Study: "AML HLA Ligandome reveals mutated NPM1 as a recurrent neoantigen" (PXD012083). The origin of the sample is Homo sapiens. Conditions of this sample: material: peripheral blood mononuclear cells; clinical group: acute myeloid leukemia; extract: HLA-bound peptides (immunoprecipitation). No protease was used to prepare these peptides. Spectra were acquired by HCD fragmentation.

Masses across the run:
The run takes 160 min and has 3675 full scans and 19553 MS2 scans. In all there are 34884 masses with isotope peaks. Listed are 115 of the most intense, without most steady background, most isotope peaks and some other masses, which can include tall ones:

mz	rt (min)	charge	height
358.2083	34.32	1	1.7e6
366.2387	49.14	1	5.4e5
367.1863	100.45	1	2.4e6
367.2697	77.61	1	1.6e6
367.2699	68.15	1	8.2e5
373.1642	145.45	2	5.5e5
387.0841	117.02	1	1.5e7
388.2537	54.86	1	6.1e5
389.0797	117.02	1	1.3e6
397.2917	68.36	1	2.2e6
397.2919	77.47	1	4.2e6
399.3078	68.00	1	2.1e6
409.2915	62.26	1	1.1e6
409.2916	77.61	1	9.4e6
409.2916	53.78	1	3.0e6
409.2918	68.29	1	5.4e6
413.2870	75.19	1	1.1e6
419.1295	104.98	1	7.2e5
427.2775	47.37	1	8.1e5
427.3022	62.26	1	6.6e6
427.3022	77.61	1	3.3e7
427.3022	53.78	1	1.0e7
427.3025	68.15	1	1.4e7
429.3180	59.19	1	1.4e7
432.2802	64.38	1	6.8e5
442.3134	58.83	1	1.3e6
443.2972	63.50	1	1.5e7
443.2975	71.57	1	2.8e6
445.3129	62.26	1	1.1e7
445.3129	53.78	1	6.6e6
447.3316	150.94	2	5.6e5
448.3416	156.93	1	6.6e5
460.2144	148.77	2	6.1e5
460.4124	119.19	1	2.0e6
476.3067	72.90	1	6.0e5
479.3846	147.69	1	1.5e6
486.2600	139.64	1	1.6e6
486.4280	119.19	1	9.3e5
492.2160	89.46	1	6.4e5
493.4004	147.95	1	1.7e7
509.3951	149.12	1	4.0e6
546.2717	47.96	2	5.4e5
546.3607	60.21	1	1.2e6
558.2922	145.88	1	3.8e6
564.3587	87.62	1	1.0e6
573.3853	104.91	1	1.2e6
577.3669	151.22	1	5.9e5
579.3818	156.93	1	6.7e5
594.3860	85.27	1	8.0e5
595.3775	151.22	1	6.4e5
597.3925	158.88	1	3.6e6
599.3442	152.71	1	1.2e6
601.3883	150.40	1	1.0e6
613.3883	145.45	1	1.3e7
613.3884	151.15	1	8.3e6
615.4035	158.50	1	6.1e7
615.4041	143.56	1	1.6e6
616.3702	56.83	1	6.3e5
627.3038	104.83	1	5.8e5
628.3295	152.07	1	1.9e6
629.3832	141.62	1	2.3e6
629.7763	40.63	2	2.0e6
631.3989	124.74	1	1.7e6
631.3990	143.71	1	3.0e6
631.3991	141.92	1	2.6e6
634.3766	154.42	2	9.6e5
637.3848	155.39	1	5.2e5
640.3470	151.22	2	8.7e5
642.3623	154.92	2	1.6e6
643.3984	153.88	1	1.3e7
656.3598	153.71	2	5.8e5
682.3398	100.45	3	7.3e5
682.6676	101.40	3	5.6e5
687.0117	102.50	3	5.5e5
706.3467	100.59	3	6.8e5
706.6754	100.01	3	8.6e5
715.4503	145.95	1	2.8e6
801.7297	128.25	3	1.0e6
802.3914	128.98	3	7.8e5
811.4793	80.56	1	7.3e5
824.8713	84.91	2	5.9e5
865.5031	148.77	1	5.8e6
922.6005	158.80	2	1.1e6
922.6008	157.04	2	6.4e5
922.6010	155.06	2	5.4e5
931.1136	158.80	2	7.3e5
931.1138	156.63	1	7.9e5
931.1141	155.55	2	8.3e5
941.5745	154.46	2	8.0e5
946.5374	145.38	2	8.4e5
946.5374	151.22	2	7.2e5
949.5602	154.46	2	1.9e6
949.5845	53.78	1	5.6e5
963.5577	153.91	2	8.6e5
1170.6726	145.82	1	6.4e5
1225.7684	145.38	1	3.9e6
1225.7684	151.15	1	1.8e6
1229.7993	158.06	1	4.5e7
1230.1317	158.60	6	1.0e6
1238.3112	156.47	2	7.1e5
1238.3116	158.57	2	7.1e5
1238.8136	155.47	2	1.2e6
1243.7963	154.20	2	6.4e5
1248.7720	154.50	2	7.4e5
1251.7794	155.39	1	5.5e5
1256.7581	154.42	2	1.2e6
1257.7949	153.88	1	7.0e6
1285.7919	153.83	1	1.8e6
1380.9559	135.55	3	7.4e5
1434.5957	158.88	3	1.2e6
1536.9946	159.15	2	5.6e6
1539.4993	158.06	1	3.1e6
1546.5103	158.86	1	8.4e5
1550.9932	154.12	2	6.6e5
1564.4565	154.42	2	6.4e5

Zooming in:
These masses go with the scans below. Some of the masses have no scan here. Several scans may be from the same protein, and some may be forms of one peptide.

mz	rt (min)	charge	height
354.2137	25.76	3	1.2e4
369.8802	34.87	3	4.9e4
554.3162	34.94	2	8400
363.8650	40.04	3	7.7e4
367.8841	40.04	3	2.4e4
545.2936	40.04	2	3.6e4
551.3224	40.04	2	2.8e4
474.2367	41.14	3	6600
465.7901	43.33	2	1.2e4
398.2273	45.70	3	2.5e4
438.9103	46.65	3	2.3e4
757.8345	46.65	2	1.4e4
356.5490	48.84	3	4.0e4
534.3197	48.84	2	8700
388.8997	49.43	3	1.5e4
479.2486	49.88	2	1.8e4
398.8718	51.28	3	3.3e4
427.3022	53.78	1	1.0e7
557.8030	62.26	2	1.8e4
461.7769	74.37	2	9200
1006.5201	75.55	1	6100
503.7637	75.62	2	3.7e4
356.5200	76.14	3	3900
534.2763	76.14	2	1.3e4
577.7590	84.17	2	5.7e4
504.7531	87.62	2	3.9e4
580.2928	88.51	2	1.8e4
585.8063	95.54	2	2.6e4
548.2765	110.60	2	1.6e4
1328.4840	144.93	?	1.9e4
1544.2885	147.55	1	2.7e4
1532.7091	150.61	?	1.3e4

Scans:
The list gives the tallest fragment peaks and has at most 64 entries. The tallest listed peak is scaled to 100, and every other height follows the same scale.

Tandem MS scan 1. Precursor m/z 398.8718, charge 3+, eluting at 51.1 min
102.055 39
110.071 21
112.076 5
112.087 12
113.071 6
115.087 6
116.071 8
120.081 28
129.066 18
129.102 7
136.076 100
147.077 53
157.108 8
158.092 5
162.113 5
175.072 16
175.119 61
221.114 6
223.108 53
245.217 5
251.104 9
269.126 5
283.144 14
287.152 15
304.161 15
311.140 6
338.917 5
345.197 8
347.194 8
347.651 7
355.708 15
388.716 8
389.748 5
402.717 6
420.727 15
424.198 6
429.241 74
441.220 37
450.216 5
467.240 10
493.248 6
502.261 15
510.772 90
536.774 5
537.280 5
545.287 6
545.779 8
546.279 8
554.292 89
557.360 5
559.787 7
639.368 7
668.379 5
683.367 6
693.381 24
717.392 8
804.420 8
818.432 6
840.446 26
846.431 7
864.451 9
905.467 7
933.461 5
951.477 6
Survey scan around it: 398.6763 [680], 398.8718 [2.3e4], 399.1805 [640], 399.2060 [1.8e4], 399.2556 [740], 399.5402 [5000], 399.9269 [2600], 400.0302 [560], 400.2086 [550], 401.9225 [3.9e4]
Best match: SSYFRIHER
Chance of being right: 99%
Lower-ranked matches: none close
Fragment annotation: 102.055 -> E immonium, 110.071 -> H immonium, 112.087 -> R-NH3 immonium, 120.081 -> F immonium, 136.076 -> Y immonium, 147.077 -> a2, 157.108 -> y1-H2O, 158.092 -> y1-NH3, 175.072 -> b2, 175.119 -> y1, 221.114 -> y3++, 223.108 -> int. SY-CO, 251.104 -> int. SY, 283.144 -> int. YF-CO, 304.161 -> y2, 311.140 -> int. YF, 347.194 -> y5-NH3++, 355.708 -> y5++, 420.727 -> y6-NH3++, 424.198 -> y3-NH3, 429.241 -> y6++, 441.220 -> y3, 467.240 -> int. YFR, 502.261 -> y7-NH3++, 510.772 -> y7++, 537.280 -> y4-NH3, 545.287 -> y8-H2O++, 545.779 -> y8-NH3++, 546.279 -> y8-NH3++ 13C, 554.292 -> y8++, 693.381 -> y5-NH3, 840.446 -> y6-NH3

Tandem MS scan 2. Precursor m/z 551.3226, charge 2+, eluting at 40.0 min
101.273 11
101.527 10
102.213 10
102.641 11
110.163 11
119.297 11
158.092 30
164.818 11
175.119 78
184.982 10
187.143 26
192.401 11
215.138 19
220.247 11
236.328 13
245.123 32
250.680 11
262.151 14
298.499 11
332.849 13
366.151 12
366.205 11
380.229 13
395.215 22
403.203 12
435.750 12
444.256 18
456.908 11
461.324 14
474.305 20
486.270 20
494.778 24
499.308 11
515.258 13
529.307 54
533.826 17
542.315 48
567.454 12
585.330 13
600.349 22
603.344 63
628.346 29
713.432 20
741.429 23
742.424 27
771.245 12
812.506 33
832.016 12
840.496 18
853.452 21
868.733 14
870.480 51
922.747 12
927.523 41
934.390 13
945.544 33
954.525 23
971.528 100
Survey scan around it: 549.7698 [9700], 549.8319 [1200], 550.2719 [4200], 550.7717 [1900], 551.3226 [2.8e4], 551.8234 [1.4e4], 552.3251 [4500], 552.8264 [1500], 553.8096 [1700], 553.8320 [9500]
Best match: ITQRELVSR
Chance of being right: 99%
Lower-ranked matches: none close
Fragment annotation: 158.092 -> y1-NH3, 175.119 -> y1, 187.143 -> a2, 215.138 -> b2, 245.123 -> y2-NH3, 262.151 -> y2, 380.229 -> y6++, 435.750 -> y7-NH3++, 444.256 -> y7++, 474.305 -> y4, 486.270 -> y8-NH3++, 494.778 -> y8++, 499.308 -> b4, 515.258 -> int. TQRE, 542.315 -> precursor-H2O++, 585.330 -> y5-H2O, 600.349 -> a5, 603.344 -> y5, 628.346 -> b5, 713.432 -> a6, 741.429 -> b6, 742.424 -> y6-NH3, 840.496 -> b7, 870.480 -> y7-NH3, 927.523 -> b8, 971.528 -> y8-NH3

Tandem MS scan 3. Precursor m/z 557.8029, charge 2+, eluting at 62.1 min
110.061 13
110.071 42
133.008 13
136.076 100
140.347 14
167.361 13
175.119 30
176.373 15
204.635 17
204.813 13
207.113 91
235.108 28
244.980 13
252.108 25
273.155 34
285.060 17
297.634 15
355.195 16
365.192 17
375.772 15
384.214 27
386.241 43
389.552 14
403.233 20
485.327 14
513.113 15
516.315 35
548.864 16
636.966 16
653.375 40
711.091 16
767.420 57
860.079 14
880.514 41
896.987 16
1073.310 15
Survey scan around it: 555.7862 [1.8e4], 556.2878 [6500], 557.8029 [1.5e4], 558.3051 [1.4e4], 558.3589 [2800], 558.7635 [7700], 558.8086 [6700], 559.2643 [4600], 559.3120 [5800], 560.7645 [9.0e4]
Best match: AYINHLVER
Chance of being right: 99%
Lower-ranked matches: none close
Fragment annotation: 110.071 -> H immonium, 136.076 -> Y immonium, 175.119 -> y1, 207.113 -> a2, 235.108 -> b2, 252.108 -> int. NH, 365.192 -> int. INH, 384.214 -> y6++, 403.233 -> y3, 516.315 -> y4, 653.375 -> y5, 767.420 -> y6, 880.514 -> y7

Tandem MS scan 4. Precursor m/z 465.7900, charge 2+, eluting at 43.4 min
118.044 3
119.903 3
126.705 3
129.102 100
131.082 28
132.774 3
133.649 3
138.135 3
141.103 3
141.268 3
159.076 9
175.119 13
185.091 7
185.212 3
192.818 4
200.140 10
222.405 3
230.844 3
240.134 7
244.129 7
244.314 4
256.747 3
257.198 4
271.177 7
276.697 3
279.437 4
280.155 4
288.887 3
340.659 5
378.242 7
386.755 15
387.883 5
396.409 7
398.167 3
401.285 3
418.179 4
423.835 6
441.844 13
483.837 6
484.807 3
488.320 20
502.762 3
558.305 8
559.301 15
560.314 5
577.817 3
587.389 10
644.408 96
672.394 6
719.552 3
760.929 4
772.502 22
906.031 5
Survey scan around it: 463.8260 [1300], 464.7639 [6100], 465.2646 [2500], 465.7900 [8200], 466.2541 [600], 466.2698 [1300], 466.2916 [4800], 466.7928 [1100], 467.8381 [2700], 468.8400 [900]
Best match: SAKGVSILR
Chance of being right: 99%
Lower-ranked matches: none close
Fragment annotation: 131.082 -> a2, 159.076 -> b2, 175.119 -> y1, 200.140 -> int. AK, 244.129 -> int. GVS, 271.177 -> y2-NH3, 378.242 -> y7-NH3++, 386.755 -> y7++, 401.285 -> y3, 488.320 -> y4, 587.389 -> y5, 644.408 -> y6, 772.502 -> y7

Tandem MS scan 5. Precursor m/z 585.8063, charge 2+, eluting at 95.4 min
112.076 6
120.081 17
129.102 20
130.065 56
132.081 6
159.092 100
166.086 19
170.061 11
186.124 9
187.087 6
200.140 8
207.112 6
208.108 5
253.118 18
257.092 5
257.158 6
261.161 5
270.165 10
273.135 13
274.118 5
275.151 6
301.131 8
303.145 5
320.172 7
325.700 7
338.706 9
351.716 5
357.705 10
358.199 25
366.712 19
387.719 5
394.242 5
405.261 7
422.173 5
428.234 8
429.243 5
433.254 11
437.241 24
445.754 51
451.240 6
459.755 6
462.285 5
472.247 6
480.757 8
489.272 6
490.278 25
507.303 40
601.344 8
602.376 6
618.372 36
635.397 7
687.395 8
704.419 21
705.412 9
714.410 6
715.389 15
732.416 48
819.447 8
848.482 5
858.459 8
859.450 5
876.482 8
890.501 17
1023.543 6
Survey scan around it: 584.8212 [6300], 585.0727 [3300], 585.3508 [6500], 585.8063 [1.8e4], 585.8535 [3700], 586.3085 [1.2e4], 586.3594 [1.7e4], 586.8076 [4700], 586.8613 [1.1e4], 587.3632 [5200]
Best match: RYLGKNWSF
Chance of being right: 99%
Lower-ranked matches: none close
Fragment annotation: 120.081 -> F immonium, 159.092 -> W immonium, 166.086 -> y1, 186.124 -> int. GK, 253.118 -> y2, 273.135 -> int. NW-CO, 274.118 -> int. WS, 301.131 -> int. NW, 303.145 -> b2-NH3, 320.172 -> b2, 357.705 -> b6-H2O++, 358.199 -> b6-NH3++, 366.712 -> b6++, 405.261 -> a3, 433.254 -> b3, 451.240 -> b7-NH3++, 459.755 -> b7++, 462.285 -> a4, 490.278 -> b4, 601.344 -> b5-NH3, 618.372 -> b5, 704.419 -> a6, 714.410 -> b6-H2O, 715.389 -> b6-NH3, 732.416 -> b6

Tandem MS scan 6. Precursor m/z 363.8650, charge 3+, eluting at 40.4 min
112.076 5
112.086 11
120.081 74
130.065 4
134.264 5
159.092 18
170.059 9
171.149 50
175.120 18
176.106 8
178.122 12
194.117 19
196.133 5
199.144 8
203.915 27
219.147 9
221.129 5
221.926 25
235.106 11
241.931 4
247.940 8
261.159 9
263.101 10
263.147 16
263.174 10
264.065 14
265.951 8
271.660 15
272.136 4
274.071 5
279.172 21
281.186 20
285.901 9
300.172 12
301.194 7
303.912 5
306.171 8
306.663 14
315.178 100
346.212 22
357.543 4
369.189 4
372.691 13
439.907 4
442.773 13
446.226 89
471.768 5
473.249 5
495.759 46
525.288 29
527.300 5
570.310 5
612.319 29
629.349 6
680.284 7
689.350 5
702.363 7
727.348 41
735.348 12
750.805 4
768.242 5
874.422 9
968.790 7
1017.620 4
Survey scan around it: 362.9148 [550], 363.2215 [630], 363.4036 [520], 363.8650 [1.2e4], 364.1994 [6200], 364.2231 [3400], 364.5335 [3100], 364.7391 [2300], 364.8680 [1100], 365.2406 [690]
Best match: VVFDSPRNR
Chance of being right: 99%
Lower-ranked matches: none close
Fragment annotation: 112.086 -> R-NH3 immonium, 120.081 -> F immonium, 171.149 -> a2, 175.120 -> y1, 199.144 -> b2, 235.106 -> int. FD-CO, 263.101 -> int. FD, 263.147 -> y4-NH3++, 271.660 -> y4++, 272.136 -> y2-NH3, 306.171 -> y5-H2O++, 306.663 -> y5-NH3++, 315.178 -> y5++, 346.212 -> b3, 372.691 -> y6++, 446.226 -> y7++, 495.759 -> y8++, 525.288 -> y4-NH3, 612.319 -> y5-NH3, 629.349 -> y5, 727.348 -> y6-NH3, 874.422 -> y7-NH3

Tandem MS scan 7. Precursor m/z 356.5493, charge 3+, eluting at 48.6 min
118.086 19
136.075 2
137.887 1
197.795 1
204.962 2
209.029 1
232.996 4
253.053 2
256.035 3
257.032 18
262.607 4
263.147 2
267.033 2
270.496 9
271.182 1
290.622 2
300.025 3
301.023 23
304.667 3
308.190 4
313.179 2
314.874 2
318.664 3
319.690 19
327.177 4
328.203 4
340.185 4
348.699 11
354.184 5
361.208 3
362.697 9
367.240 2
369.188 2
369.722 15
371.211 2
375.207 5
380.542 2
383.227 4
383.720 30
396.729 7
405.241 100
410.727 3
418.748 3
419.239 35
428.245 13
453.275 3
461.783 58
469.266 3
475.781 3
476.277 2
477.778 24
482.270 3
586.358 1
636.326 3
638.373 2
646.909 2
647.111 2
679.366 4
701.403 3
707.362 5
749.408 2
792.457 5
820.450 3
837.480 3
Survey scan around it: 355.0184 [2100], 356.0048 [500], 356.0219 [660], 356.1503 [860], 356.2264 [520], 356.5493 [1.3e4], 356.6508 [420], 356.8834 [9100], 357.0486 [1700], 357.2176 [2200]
Best match: LPRDRQALV
Chance of being right: 99%
Lower-ranked matches: none close
Fragment annotation: 118.086 -> y1, 319.690 -> b5++, 367.240 -> b3, 369.188 -> int. PRD, 375.207 -> b6-NH3++, 383.720 -> b6++, 410.727 -> b7-NH3++, 419.239 -> b7++, 469.266 -> y8-NH3++, 475.781 -> b8++, 477.778 -> y8++, 482.270 -> b4, 638.373 -> b5, 701.403 -> y6, 749.408 -> b6-NH3, 820.450 -> b7-NH3

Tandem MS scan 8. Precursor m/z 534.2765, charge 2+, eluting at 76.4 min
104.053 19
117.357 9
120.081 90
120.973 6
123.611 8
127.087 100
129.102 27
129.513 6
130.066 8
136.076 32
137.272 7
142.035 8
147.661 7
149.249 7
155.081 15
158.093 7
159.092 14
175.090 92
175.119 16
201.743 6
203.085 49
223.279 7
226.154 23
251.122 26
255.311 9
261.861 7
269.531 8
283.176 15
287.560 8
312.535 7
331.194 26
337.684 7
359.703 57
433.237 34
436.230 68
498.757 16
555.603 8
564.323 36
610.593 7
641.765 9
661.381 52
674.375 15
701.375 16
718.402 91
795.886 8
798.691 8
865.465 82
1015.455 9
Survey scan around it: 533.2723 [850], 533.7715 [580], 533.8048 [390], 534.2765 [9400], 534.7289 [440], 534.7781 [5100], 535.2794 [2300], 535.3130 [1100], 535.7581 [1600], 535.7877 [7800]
Best match: AMFGPKGFGR
Chance of being right: 99%
Lower-ranked matches: none close
Fragment annotation: 104.053 -> M immonium, 120.081 -> F immonium, 127.087 -> int. GP-CO, 155.081 -> int. GP, 158.093 -> y1-NH3, 175.090 -> a2, 175.119 -> y1, 203.085 -> b2, 226.154 -> int. PK, 283.176 -> int. GPK, 331.194 -> y6++, 359.703 -> y7++, 433.237 -> y8++, 436.230 -> y4, 498.757 -> y9++, 564.323 -> y5, 661.381 -> y6, 701.375 -> y7-NH3, 718.402 -> y7, 865.465 -> y8

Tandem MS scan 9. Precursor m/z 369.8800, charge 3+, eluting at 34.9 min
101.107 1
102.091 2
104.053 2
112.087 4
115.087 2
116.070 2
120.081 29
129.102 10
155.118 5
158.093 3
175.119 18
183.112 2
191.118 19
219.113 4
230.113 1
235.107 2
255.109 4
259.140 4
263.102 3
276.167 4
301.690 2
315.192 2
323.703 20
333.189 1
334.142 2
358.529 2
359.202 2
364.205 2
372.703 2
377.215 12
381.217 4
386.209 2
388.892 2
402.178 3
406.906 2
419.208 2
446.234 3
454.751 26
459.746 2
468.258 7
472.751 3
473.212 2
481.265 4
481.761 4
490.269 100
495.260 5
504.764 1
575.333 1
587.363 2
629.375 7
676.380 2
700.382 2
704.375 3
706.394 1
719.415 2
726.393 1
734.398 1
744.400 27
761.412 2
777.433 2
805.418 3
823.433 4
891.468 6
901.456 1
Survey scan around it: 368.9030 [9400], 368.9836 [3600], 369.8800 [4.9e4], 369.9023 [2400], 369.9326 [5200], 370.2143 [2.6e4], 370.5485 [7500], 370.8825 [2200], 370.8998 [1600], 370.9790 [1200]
Best match: KAFDRITTR
Chance of being right: 99%
Lower-ranked matches: none close
Fragment annotation: 101.107 -> a1, 112.087 -> R-NH3 immonium, 120.081 -> F immonium, 158.093 -> y1-NH3, 175.119 -> y1, 183.112 -> b2-NH3, 191.118 -> int. AF-CO, 219.113 -> int. AF, 235.107 -> int. FD-CO, 259.140 -> y2-NH3, 263.102 -> int. FD, 276.167 -> y2, 315.192 -> y5-NH3++, 323.703 -> y5++, 334.142 -> int. AFD, 359.202 -> y3-H2O, 364.205 -> precursor-NH3+++, 372.703 -> y6-NH3++, 377.215 -> y3, 381.217 -> y6++, 446.234 -> y7-NH3++, 454.751 -> y7++, 481.265 -> y8-H2O++, 481.761 -> y8-NH3++, 490.269 -> y8++, 629.375 -> y5-NH3, 744.400 -> y6-NH3, 891.468 -> y7-NH3

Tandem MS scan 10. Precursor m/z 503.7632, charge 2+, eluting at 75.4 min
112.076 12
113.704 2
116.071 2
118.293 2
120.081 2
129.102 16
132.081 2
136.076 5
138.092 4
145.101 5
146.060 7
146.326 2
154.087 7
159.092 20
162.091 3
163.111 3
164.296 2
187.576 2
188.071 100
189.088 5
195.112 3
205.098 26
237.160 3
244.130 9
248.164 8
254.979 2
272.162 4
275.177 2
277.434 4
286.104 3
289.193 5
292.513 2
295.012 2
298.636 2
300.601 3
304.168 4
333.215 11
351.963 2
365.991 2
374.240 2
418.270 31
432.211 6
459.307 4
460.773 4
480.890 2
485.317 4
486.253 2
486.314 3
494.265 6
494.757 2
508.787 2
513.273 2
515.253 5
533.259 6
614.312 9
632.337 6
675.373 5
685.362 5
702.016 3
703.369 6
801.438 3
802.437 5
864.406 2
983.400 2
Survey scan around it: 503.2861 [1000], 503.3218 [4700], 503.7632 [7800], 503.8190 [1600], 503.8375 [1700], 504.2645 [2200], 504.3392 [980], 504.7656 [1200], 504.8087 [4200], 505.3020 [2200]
Best match: STDKTVAVW
Chance of being right: 99%
Lower-ranked matches: none close
Fragment annotation: 159.092 -> W immonium, 189.088 -> b2, 205.098 -> y1, 272.162 -> int. TVA, 286.104 -> b3-H2O, 304.168 -> y2, 432.211 -> b4, 494.757 -> precursor-H2O++, 515.253 -> b5-H2O, 533.259 -> b5, 614.312 -> b6-H2O, 632.337 -> b6, 675.373 -> a7, 685.362 -> b7-H2O, 703.369 -> b7, 802.437 -> b8

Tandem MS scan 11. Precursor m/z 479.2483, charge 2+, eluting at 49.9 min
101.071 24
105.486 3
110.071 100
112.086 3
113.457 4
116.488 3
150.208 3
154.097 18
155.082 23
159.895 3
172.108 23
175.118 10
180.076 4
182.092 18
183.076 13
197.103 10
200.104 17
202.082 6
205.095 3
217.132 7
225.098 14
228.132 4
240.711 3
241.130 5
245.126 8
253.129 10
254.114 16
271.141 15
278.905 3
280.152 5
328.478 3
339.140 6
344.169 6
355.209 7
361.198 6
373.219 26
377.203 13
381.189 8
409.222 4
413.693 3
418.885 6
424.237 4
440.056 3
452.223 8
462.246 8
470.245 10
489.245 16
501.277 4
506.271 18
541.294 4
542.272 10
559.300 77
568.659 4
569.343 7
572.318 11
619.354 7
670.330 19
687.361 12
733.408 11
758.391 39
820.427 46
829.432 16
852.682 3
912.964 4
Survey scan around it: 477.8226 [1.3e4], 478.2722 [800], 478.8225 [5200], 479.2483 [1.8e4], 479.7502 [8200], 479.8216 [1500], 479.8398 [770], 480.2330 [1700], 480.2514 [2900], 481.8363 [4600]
Best match: QAAQPTRW
Chance of being right: 99%
Lower-ranked matches: none close
Fragment annotation: 101.071 -> a1, 112.086 -> R-NH3 immonium, 172.108 -> a2, 182.092 -> b2-H2O, 183.076 -> b2-NH3, 200.104 -> b2, 205.095 -> y1, 253.129 -> b3-H2O, 254.114 -> b3-NH3, 271.141 -> b3, 280.152 -> y4++, 344.169 -> y2-NH3, 355.209 -> int. PTR, 361.198 -> y2, 377.203 -> b7++, 381.189 -> b4-H2O, 462.246 -> y3, 470.245 -> precursor-H2O++, 541.294 -> y4-H2O, 542.272 -> y4-NH3, 559.300 -> y4, 670.330 -> y5-NH3, 687.361 -> y5, 758.391 -> y6, 829.432 -> y7

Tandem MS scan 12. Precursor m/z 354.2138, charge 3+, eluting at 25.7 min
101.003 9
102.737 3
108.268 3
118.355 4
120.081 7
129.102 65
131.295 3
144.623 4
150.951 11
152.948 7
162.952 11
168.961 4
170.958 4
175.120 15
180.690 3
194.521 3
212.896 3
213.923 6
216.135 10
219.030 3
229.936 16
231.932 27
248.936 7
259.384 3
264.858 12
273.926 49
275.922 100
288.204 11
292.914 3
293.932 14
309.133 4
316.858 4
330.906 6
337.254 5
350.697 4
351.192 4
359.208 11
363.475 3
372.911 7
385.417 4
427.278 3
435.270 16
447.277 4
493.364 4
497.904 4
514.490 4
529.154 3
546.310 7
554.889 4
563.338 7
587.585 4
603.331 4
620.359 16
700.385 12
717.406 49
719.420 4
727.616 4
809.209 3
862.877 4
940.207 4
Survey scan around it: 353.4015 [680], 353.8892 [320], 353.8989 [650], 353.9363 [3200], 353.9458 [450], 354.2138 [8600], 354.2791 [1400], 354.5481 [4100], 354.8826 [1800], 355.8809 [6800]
Best match: KSKPGQFIR
Chance of being right: 99%
Lower-ranked matches: none close
Fragment annotation: 120.081 -> F immonium, 175.120 -> y1, 216.135 -> b2, 288.204 -> y2, 350.697 -> y6-NH3++, 359.208 -> y6++, 435.270 -> y3, 546.310 -> y4-NH3, 563.338 -> y4, 603.331 -> y5-NH3, 620.359 -> y5, 700.385 -> y6-NH3, 717.406 -> y6

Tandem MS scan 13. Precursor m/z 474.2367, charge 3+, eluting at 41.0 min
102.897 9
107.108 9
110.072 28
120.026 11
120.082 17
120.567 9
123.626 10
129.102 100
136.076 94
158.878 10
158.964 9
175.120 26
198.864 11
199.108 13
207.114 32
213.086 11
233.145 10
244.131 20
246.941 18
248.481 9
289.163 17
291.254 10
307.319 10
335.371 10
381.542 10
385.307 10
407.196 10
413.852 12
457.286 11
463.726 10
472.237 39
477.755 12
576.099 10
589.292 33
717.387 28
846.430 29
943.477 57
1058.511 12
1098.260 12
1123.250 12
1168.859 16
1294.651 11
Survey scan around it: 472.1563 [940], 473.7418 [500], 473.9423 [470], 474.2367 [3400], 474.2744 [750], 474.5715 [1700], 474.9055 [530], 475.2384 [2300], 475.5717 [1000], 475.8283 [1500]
Best match: AYKDPEKNWNR
Chance of being right: 99%
Lower-ranked matches: none close
Fragment annotation: 136.076 -> Y immonium, 175.120 -> y1, 207.114 -> a2, 213.086 -> int. DP, 244.131 -> int. KD, 289.163 -> y2, 407.196 -> int. YKD, 463.726 -> y7-NH3++, 472.237 -> y7++, 589.292 -> y4, 717.387 -> y5, 846.430 -> y6, 943.477 -> y7, 1058.511 -> y8

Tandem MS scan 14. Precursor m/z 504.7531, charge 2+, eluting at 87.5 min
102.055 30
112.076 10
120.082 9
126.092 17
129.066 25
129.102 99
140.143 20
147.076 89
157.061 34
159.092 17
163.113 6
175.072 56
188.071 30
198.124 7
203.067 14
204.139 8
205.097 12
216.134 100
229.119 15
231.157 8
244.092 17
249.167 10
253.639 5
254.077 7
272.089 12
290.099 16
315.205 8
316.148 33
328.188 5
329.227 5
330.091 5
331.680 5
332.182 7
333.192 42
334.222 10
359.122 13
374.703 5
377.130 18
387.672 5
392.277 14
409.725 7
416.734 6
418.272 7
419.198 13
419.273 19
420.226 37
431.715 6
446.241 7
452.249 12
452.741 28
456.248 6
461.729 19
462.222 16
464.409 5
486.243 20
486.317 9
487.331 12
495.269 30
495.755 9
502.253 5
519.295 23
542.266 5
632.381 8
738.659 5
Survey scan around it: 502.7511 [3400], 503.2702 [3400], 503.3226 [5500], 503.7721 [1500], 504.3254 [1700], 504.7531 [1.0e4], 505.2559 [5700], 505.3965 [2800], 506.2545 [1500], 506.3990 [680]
Best match: SSSDLVSKW
Chance of being right: 99%
Lower-ranked matches: none close
Fragment annotation: 147.076 -> a2, 157.061 -> b2-H2O, 159.092 -> W immonium, 175.072 -> b2, 205.097 -> y1, 244.092 -> b3-H2O, 272.089 -> int. SSD-H2O, 290.099 -> int. SSD, 315.205 -> int. VSK, 316.148 -> int. SDL, 328.188 -> int. DLV, 333.192 -> y2, 359.122 -> b4-H2O, 377.130 -> b4, 420.226 -> y3, 495.755 -> precursor-H2O++, 519.295 -> y4, 632.381 -> y5

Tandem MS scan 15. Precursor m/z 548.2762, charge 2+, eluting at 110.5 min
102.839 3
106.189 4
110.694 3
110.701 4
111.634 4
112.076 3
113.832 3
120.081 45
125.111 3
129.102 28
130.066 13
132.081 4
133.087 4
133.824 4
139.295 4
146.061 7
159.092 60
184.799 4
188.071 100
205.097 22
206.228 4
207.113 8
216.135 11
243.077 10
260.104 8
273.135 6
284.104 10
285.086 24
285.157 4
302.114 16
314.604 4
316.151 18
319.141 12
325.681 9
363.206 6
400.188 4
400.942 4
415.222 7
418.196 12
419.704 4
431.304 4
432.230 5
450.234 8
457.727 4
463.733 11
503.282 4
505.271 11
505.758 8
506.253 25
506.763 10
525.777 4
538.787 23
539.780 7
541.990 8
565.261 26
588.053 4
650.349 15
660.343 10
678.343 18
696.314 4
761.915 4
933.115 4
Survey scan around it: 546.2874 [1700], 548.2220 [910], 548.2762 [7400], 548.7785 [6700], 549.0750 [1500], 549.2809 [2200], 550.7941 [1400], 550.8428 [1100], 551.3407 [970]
Best match: FSKSDLVNW
Chance of being right: 99%
Lower-ranked matches: none close
Fragment annotation: 120.081 -> F immonium, 159.092 -> W immonium, 205.097 -> y1, 207.113 -> a2, 302.114 -> y2-NH3, 316.151 -> int. SDL, 319.141 -> y2, 363.206 -> b3, 418.196 -> int. SKSD, 450.234 -> b4, 565.261 -> b5, 650.349 -> a6, 660.343 -> b6-H2O, 678.343 -> b6

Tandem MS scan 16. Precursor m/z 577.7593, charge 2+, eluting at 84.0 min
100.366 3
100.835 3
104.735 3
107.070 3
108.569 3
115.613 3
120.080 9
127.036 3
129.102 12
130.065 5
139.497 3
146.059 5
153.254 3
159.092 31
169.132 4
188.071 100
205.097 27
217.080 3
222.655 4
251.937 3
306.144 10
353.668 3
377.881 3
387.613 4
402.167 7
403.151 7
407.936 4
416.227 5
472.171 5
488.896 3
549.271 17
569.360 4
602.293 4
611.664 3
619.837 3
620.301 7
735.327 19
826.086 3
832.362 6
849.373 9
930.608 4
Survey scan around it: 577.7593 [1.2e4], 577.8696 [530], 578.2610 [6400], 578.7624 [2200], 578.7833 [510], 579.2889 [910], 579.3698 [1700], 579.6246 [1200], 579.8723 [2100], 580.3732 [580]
Best match: KGFTDADNTW
Chance of being right: 99%
Lower-ranked matches: none close
Fragment annotation: 120.080 -> F immonium, 159.092 -> W immonium, 205.097 -> y1, 306.144 -> y2, 416.227 -> b4-H2O, 549.271 -> b5, 602.293 -> b6-H2O, 620.301 -> b6, 735.327 -> b7, 849.373 -> b8

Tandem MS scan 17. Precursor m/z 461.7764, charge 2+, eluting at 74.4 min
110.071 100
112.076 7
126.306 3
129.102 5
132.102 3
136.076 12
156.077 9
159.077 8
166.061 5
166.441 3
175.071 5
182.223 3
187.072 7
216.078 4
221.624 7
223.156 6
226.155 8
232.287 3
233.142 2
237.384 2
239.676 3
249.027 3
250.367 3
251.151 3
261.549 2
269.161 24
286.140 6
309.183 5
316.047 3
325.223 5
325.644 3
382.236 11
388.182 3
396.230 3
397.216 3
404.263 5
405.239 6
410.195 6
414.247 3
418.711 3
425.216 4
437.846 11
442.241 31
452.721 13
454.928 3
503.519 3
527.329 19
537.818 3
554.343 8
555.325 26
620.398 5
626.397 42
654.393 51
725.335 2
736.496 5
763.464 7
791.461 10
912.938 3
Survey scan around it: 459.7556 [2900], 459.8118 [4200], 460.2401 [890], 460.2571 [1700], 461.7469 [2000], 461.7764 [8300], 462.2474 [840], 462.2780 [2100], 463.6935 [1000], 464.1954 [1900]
Best match: DAVRIVHI
Chance of being right: 99%
Lower-ranked matches: none close
Fragment annotation: 110.071 -> H immonium, 132.102 -> y1, 159.077 -> a2, 187.072 -> b2, 221.624 -> b4++, 251.151 -> y2-H2O, 269.161 -> y2, 286.140 -> b3, 396.230 -> b7++, 404.263 -> y7++, 414.247 -> a4, 425.216 -> b4-NH3, 442.241 -> b4, 527.329 -> a5, 555.325 -> b5, 626.397 -> a6, 654.393 -> b6

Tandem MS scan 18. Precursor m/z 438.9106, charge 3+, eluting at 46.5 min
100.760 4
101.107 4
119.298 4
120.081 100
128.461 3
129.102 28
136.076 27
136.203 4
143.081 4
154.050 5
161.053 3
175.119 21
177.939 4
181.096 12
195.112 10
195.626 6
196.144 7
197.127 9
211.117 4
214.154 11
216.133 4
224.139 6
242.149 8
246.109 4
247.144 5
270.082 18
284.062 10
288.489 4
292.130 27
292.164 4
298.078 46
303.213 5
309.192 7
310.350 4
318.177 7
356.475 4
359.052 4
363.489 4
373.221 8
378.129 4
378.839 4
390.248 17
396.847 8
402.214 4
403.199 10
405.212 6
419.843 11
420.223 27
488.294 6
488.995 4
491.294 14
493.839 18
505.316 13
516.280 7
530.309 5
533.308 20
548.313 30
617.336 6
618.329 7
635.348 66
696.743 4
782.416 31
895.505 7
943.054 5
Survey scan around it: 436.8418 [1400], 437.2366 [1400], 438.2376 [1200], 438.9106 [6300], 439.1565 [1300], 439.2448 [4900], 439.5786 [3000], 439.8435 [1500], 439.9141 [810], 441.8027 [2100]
Best match: KYQIFSGTSKR
Chance of being right: 99%
Lower-ranked matches: none close
Fragment annotation: 101.107 -> a1, 120.081 -> F immonium, 136.076 -> Y immonium, 175.119 -> y1, 195.626 -> y3++, 214.154 -> int. QI-CO, 216.133 -> int. SK, 242.149 -> int. QI, 246.109 -> int. SGT, 292.130 -> int. YQ, 292.164 -> b2, 303.213 -> y2, 318.177 -> y6++, 373.221 -> y3-NH3, 390.248 -> y3, 402.214 -> b3-H2O, 403.199 -> b3-NH3, 405.212 -> int. YQI, 420.223 -> b3, 491.294 -> y4, 505.316 -> a4, 516.280 -> b4-NH3, 530.309 -> y5-H2O, 533.308 -> b4, 548.313 -> y5, 617.336 -> y6-H2O, 618.329 -> y6-NH3, 635.348 -> y6, 782.416 -> y7, 895.505 -> y8

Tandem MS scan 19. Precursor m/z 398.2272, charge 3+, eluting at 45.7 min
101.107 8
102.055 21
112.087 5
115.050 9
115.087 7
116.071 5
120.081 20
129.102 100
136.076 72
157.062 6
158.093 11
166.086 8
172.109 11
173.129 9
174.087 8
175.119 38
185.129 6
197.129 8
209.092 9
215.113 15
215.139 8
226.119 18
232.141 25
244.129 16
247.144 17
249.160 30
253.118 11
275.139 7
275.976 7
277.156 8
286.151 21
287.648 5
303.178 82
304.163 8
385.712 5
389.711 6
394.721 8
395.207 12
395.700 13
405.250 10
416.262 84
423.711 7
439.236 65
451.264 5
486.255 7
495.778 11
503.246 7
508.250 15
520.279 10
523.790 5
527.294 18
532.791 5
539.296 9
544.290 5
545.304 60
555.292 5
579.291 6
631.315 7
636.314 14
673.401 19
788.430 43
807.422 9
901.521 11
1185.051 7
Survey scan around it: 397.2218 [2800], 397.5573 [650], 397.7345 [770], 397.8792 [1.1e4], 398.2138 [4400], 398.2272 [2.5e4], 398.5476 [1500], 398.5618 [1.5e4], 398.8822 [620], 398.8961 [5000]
Best match: KYLDKELAGR
Chance of being right: 99%
Lower-ranked matches: none close
Fragment annotation: 101.107 -> a1, 102.055 -> E immonium, 112.087 -> R-NH3 immonium, 136.076 -> Y immonium, 158.093 -> y1-NH3, 175.119 -> y1, 185.129 -> int. LA, 215.113 -> y2-NH3, 232.141 -> y2, 244.129 -> int. DK, 249.160 -> int. YL-CO, 275.139 -> b2-NH3, 277.156 -> int. YL, 286.151 -> y3-NH3, 303.178 -> y3, 385.712 -> y7-H2O++, 394.721 -> y7++, 405.250 -> b3, 416.262 -> y4, 451.264 -> y8++, 486.255 -> int. LDKE, 503.246 -> b4-NH3, 520.279 -> b4, 523.790 -> y9-H2O++, 527.294 -> y5-H2O, 532.791 -> y9++, 545.304 -> y5, 673.401 -> y6, 788.430 -> y7, 901.521 -> y8

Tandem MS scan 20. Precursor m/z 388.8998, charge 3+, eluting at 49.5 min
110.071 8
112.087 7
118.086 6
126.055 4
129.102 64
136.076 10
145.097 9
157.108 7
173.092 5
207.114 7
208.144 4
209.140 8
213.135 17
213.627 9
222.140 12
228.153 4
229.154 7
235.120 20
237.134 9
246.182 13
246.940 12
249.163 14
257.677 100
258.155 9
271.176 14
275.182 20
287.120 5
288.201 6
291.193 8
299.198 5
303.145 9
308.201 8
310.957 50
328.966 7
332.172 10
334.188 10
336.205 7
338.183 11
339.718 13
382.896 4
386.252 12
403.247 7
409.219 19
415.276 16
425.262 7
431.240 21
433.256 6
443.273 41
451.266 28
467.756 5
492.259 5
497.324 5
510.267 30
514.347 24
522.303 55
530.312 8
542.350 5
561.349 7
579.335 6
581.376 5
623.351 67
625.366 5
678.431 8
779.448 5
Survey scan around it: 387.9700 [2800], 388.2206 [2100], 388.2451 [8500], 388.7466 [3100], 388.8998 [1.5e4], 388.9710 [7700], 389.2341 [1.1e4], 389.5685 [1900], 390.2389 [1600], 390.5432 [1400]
Best match: RTKGVTAYRL
Chance of being right: 99%
Lower-ranked matches: none close
Fragment annotation: 112.087 -> R-NH3 immonium, 136.076 -> Y immonium, 213.135 -> b4-H2O++, 213.627 -> b4-NH3++, 222.140 -> b4++, 258.155 -> b2, 271.176 -> y2-NH3, 288.201 -> y2, 382.896 -> precursor-H2O+++, 386.252 -> b3, 415.276 -> a4, 425.262 -> b4-H2O, 433.256 -> y3-H2O, 443.273 -> b4, 451.266 -> y3, 492.259 -> int. TAYR, 522.303 -> y4, 623.351 -> y5, 779.448 -> y7

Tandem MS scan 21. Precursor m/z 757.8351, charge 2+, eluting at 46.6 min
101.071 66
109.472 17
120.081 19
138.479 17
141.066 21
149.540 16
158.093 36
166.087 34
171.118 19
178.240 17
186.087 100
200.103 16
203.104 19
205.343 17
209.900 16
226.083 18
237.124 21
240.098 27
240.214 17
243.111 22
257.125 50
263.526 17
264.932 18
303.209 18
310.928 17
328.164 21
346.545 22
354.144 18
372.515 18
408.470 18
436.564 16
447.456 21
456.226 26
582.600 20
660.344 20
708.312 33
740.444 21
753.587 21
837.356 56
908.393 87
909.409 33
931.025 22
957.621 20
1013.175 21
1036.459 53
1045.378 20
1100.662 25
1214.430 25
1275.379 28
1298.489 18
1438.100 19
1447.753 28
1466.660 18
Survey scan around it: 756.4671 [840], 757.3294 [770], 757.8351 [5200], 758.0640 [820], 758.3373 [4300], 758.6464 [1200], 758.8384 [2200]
Best match: ANAAQHDEAQQNAF
Chance of being right: 99%
Lower-ranked matches: none close
Fragment annotation: 101.071 -> Q immonium, 120.081 -> F immonium, 158.093 -> a2, 166.087 -> y1, 186.087 -> b2, 200.103 -> int. AQ, 237.124 -> y2, 240.098 -> b3-NH3, 243.111 -> int. QN, 257.125 -> b3, 328.164 -> b4, 456.226 -> b5, 708.312 -> b7, 837.356 -> b8, 908.393 -> b9, 1036.459 -> b10

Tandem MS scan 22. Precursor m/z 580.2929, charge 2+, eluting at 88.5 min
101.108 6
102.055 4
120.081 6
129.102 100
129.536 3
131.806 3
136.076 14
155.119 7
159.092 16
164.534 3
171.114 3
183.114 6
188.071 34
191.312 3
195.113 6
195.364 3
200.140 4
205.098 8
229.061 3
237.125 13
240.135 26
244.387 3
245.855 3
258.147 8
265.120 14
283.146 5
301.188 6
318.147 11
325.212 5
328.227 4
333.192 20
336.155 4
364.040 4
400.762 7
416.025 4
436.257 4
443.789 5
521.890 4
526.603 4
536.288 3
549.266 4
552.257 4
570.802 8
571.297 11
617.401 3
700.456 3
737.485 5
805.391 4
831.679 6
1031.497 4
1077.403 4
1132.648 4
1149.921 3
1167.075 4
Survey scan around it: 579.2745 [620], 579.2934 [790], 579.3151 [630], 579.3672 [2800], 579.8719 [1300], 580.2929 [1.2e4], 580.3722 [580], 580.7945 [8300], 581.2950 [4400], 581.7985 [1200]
Best match: KATYFSEKW
Chance of being right: 99%
Lower-ranked matches: none close
Fragment annotation: 101.108 -> a1, 102.055 -> E immonium, 120.081 -> F immonium, 136.076 -> Y immonium, 159.092 -> W immonium, 183.114 -> b2-NH3, 200.140 -> b2, 205.098 -> y1, 301.188 -> b3, 318.147 -> int. ATY-H2O, 333.192 -> y2, 336.155 -> int. ATY, 549.266 -> y4, 571.297 -> precursor-H2O++, 1031.497 -> y8

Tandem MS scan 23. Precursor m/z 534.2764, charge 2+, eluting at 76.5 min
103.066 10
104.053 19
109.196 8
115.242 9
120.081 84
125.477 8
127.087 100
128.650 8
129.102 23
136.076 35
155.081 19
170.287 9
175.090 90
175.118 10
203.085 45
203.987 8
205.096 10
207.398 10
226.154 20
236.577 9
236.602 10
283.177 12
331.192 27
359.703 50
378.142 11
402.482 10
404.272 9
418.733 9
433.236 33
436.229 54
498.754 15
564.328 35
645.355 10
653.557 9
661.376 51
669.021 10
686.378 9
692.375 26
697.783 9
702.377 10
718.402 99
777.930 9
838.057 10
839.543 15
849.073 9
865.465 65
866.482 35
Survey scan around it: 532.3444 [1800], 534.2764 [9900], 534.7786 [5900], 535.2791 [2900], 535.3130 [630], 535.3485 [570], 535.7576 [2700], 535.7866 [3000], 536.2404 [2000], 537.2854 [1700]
The same precursor as scan 8 and at about the same time. Recurring here: scan 8's y5, y6, y6++, y7, y7++, y8, y8++ and y9++.
Best match: AMFGPKGFGR
Chance of being right: 99%
Lower-ranked matches: none close
Fragment annotation: 104.053 -> M immonium, 120.081 -> F immonium, 127.087 -> int. GP-CO, 155.081 -> int. GP, 175.090 -> a2, 175.118 -> y1, 203.085 -> b2, 205.096 -> int. FG, 226.154 -> int. PK, 283.177 -> int. GPK, 331.192 -> y6++, 359.703 -> y7++, 433.236 -> y8++, 436.229 -> y4, 498.754 -> y9++, 564.328 -> y5, 661.376 -> y6, 718.402 -> y7, 865.465 -> y8

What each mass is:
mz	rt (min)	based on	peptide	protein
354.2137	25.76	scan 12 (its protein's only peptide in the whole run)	KSKPGQFIR	NHERF1 (rests on one peptide)
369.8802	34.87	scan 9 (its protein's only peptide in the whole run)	KAFDRITTR	EIF3D (rests on one peptide)
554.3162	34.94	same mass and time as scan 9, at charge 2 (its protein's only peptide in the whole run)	KAFDRITTR	EIF3D (rests on one peptide)
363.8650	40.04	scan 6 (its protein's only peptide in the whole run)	VVFDSPRNR	PADI4 (or a close relative) (rests on one peptide)
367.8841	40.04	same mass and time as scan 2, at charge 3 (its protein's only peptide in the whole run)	ITQRELVSR	PHB1 (rests on one peptide)
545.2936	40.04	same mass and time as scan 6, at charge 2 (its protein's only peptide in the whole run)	VVFDSPRNR	PADI4 (or a close relative) (rests on one peptide)
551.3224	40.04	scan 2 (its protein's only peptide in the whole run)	ITQRELVSR	PHB1 (rests on one peptide)
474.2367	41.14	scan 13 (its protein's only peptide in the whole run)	AYKDPEKNWNR	SMC2 (rests on one peptide)
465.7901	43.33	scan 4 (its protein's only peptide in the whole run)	SAKGVSILR	STK4 (rests on one peptide)
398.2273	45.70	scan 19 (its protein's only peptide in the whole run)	KYLDKELAGR	GOPC (rests on one peptide)
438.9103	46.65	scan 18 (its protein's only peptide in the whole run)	KYQIFSGTSKR	NMI (rests on one peptide)
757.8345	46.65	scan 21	ANAAQHDEAQQNAF	spa of Staphylococcus aureus, a contaminant
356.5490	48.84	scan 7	LPRDRQALV	CCND3
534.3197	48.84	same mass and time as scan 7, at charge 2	LPRDRQALV	CCND3
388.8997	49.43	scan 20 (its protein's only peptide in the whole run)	RTKGVTAYRL	ST8SIA6 (rests on one peptide)
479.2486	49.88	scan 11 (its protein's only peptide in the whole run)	QAAQPTRW	YTHDF2 (rests on one peptide)
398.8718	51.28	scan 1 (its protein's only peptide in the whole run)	SSYFRIHER	ZNF627 (or a close relative) (rests on one peptide)
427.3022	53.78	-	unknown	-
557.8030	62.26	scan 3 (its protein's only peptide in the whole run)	AYINHLVER	VPS41 (rests on one peptide)
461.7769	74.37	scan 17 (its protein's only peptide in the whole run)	DAVRIVHI	BRCC3 (rests on one peptide)
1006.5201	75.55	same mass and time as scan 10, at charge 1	STDKTVAVW	SNRNP40
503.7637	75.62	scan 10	STDKTVAVW	SNRNP40
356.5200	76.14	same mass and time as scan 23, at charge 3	AMFGPKGFGR	CRIP1
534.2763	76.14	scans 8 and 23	AMFGPKGFGR	CRIP1
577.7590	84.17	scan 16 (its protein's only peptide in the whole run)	KGFTDADNTW	CBX3 (rests on one peptide)
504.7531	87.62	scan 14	SSSDLVSKW	VPS4B
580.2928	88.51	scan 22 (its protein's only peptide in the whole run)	KATYFSEKW	COMMD7 (rests on one peptide)
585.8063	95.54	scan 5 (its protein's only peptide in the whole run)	RYLGKNWSF	SPNS3 (rests on one peptide)
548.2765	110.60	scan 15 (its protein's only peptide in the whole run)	FSKSDLVNW	NRDC (rests on one peptide)
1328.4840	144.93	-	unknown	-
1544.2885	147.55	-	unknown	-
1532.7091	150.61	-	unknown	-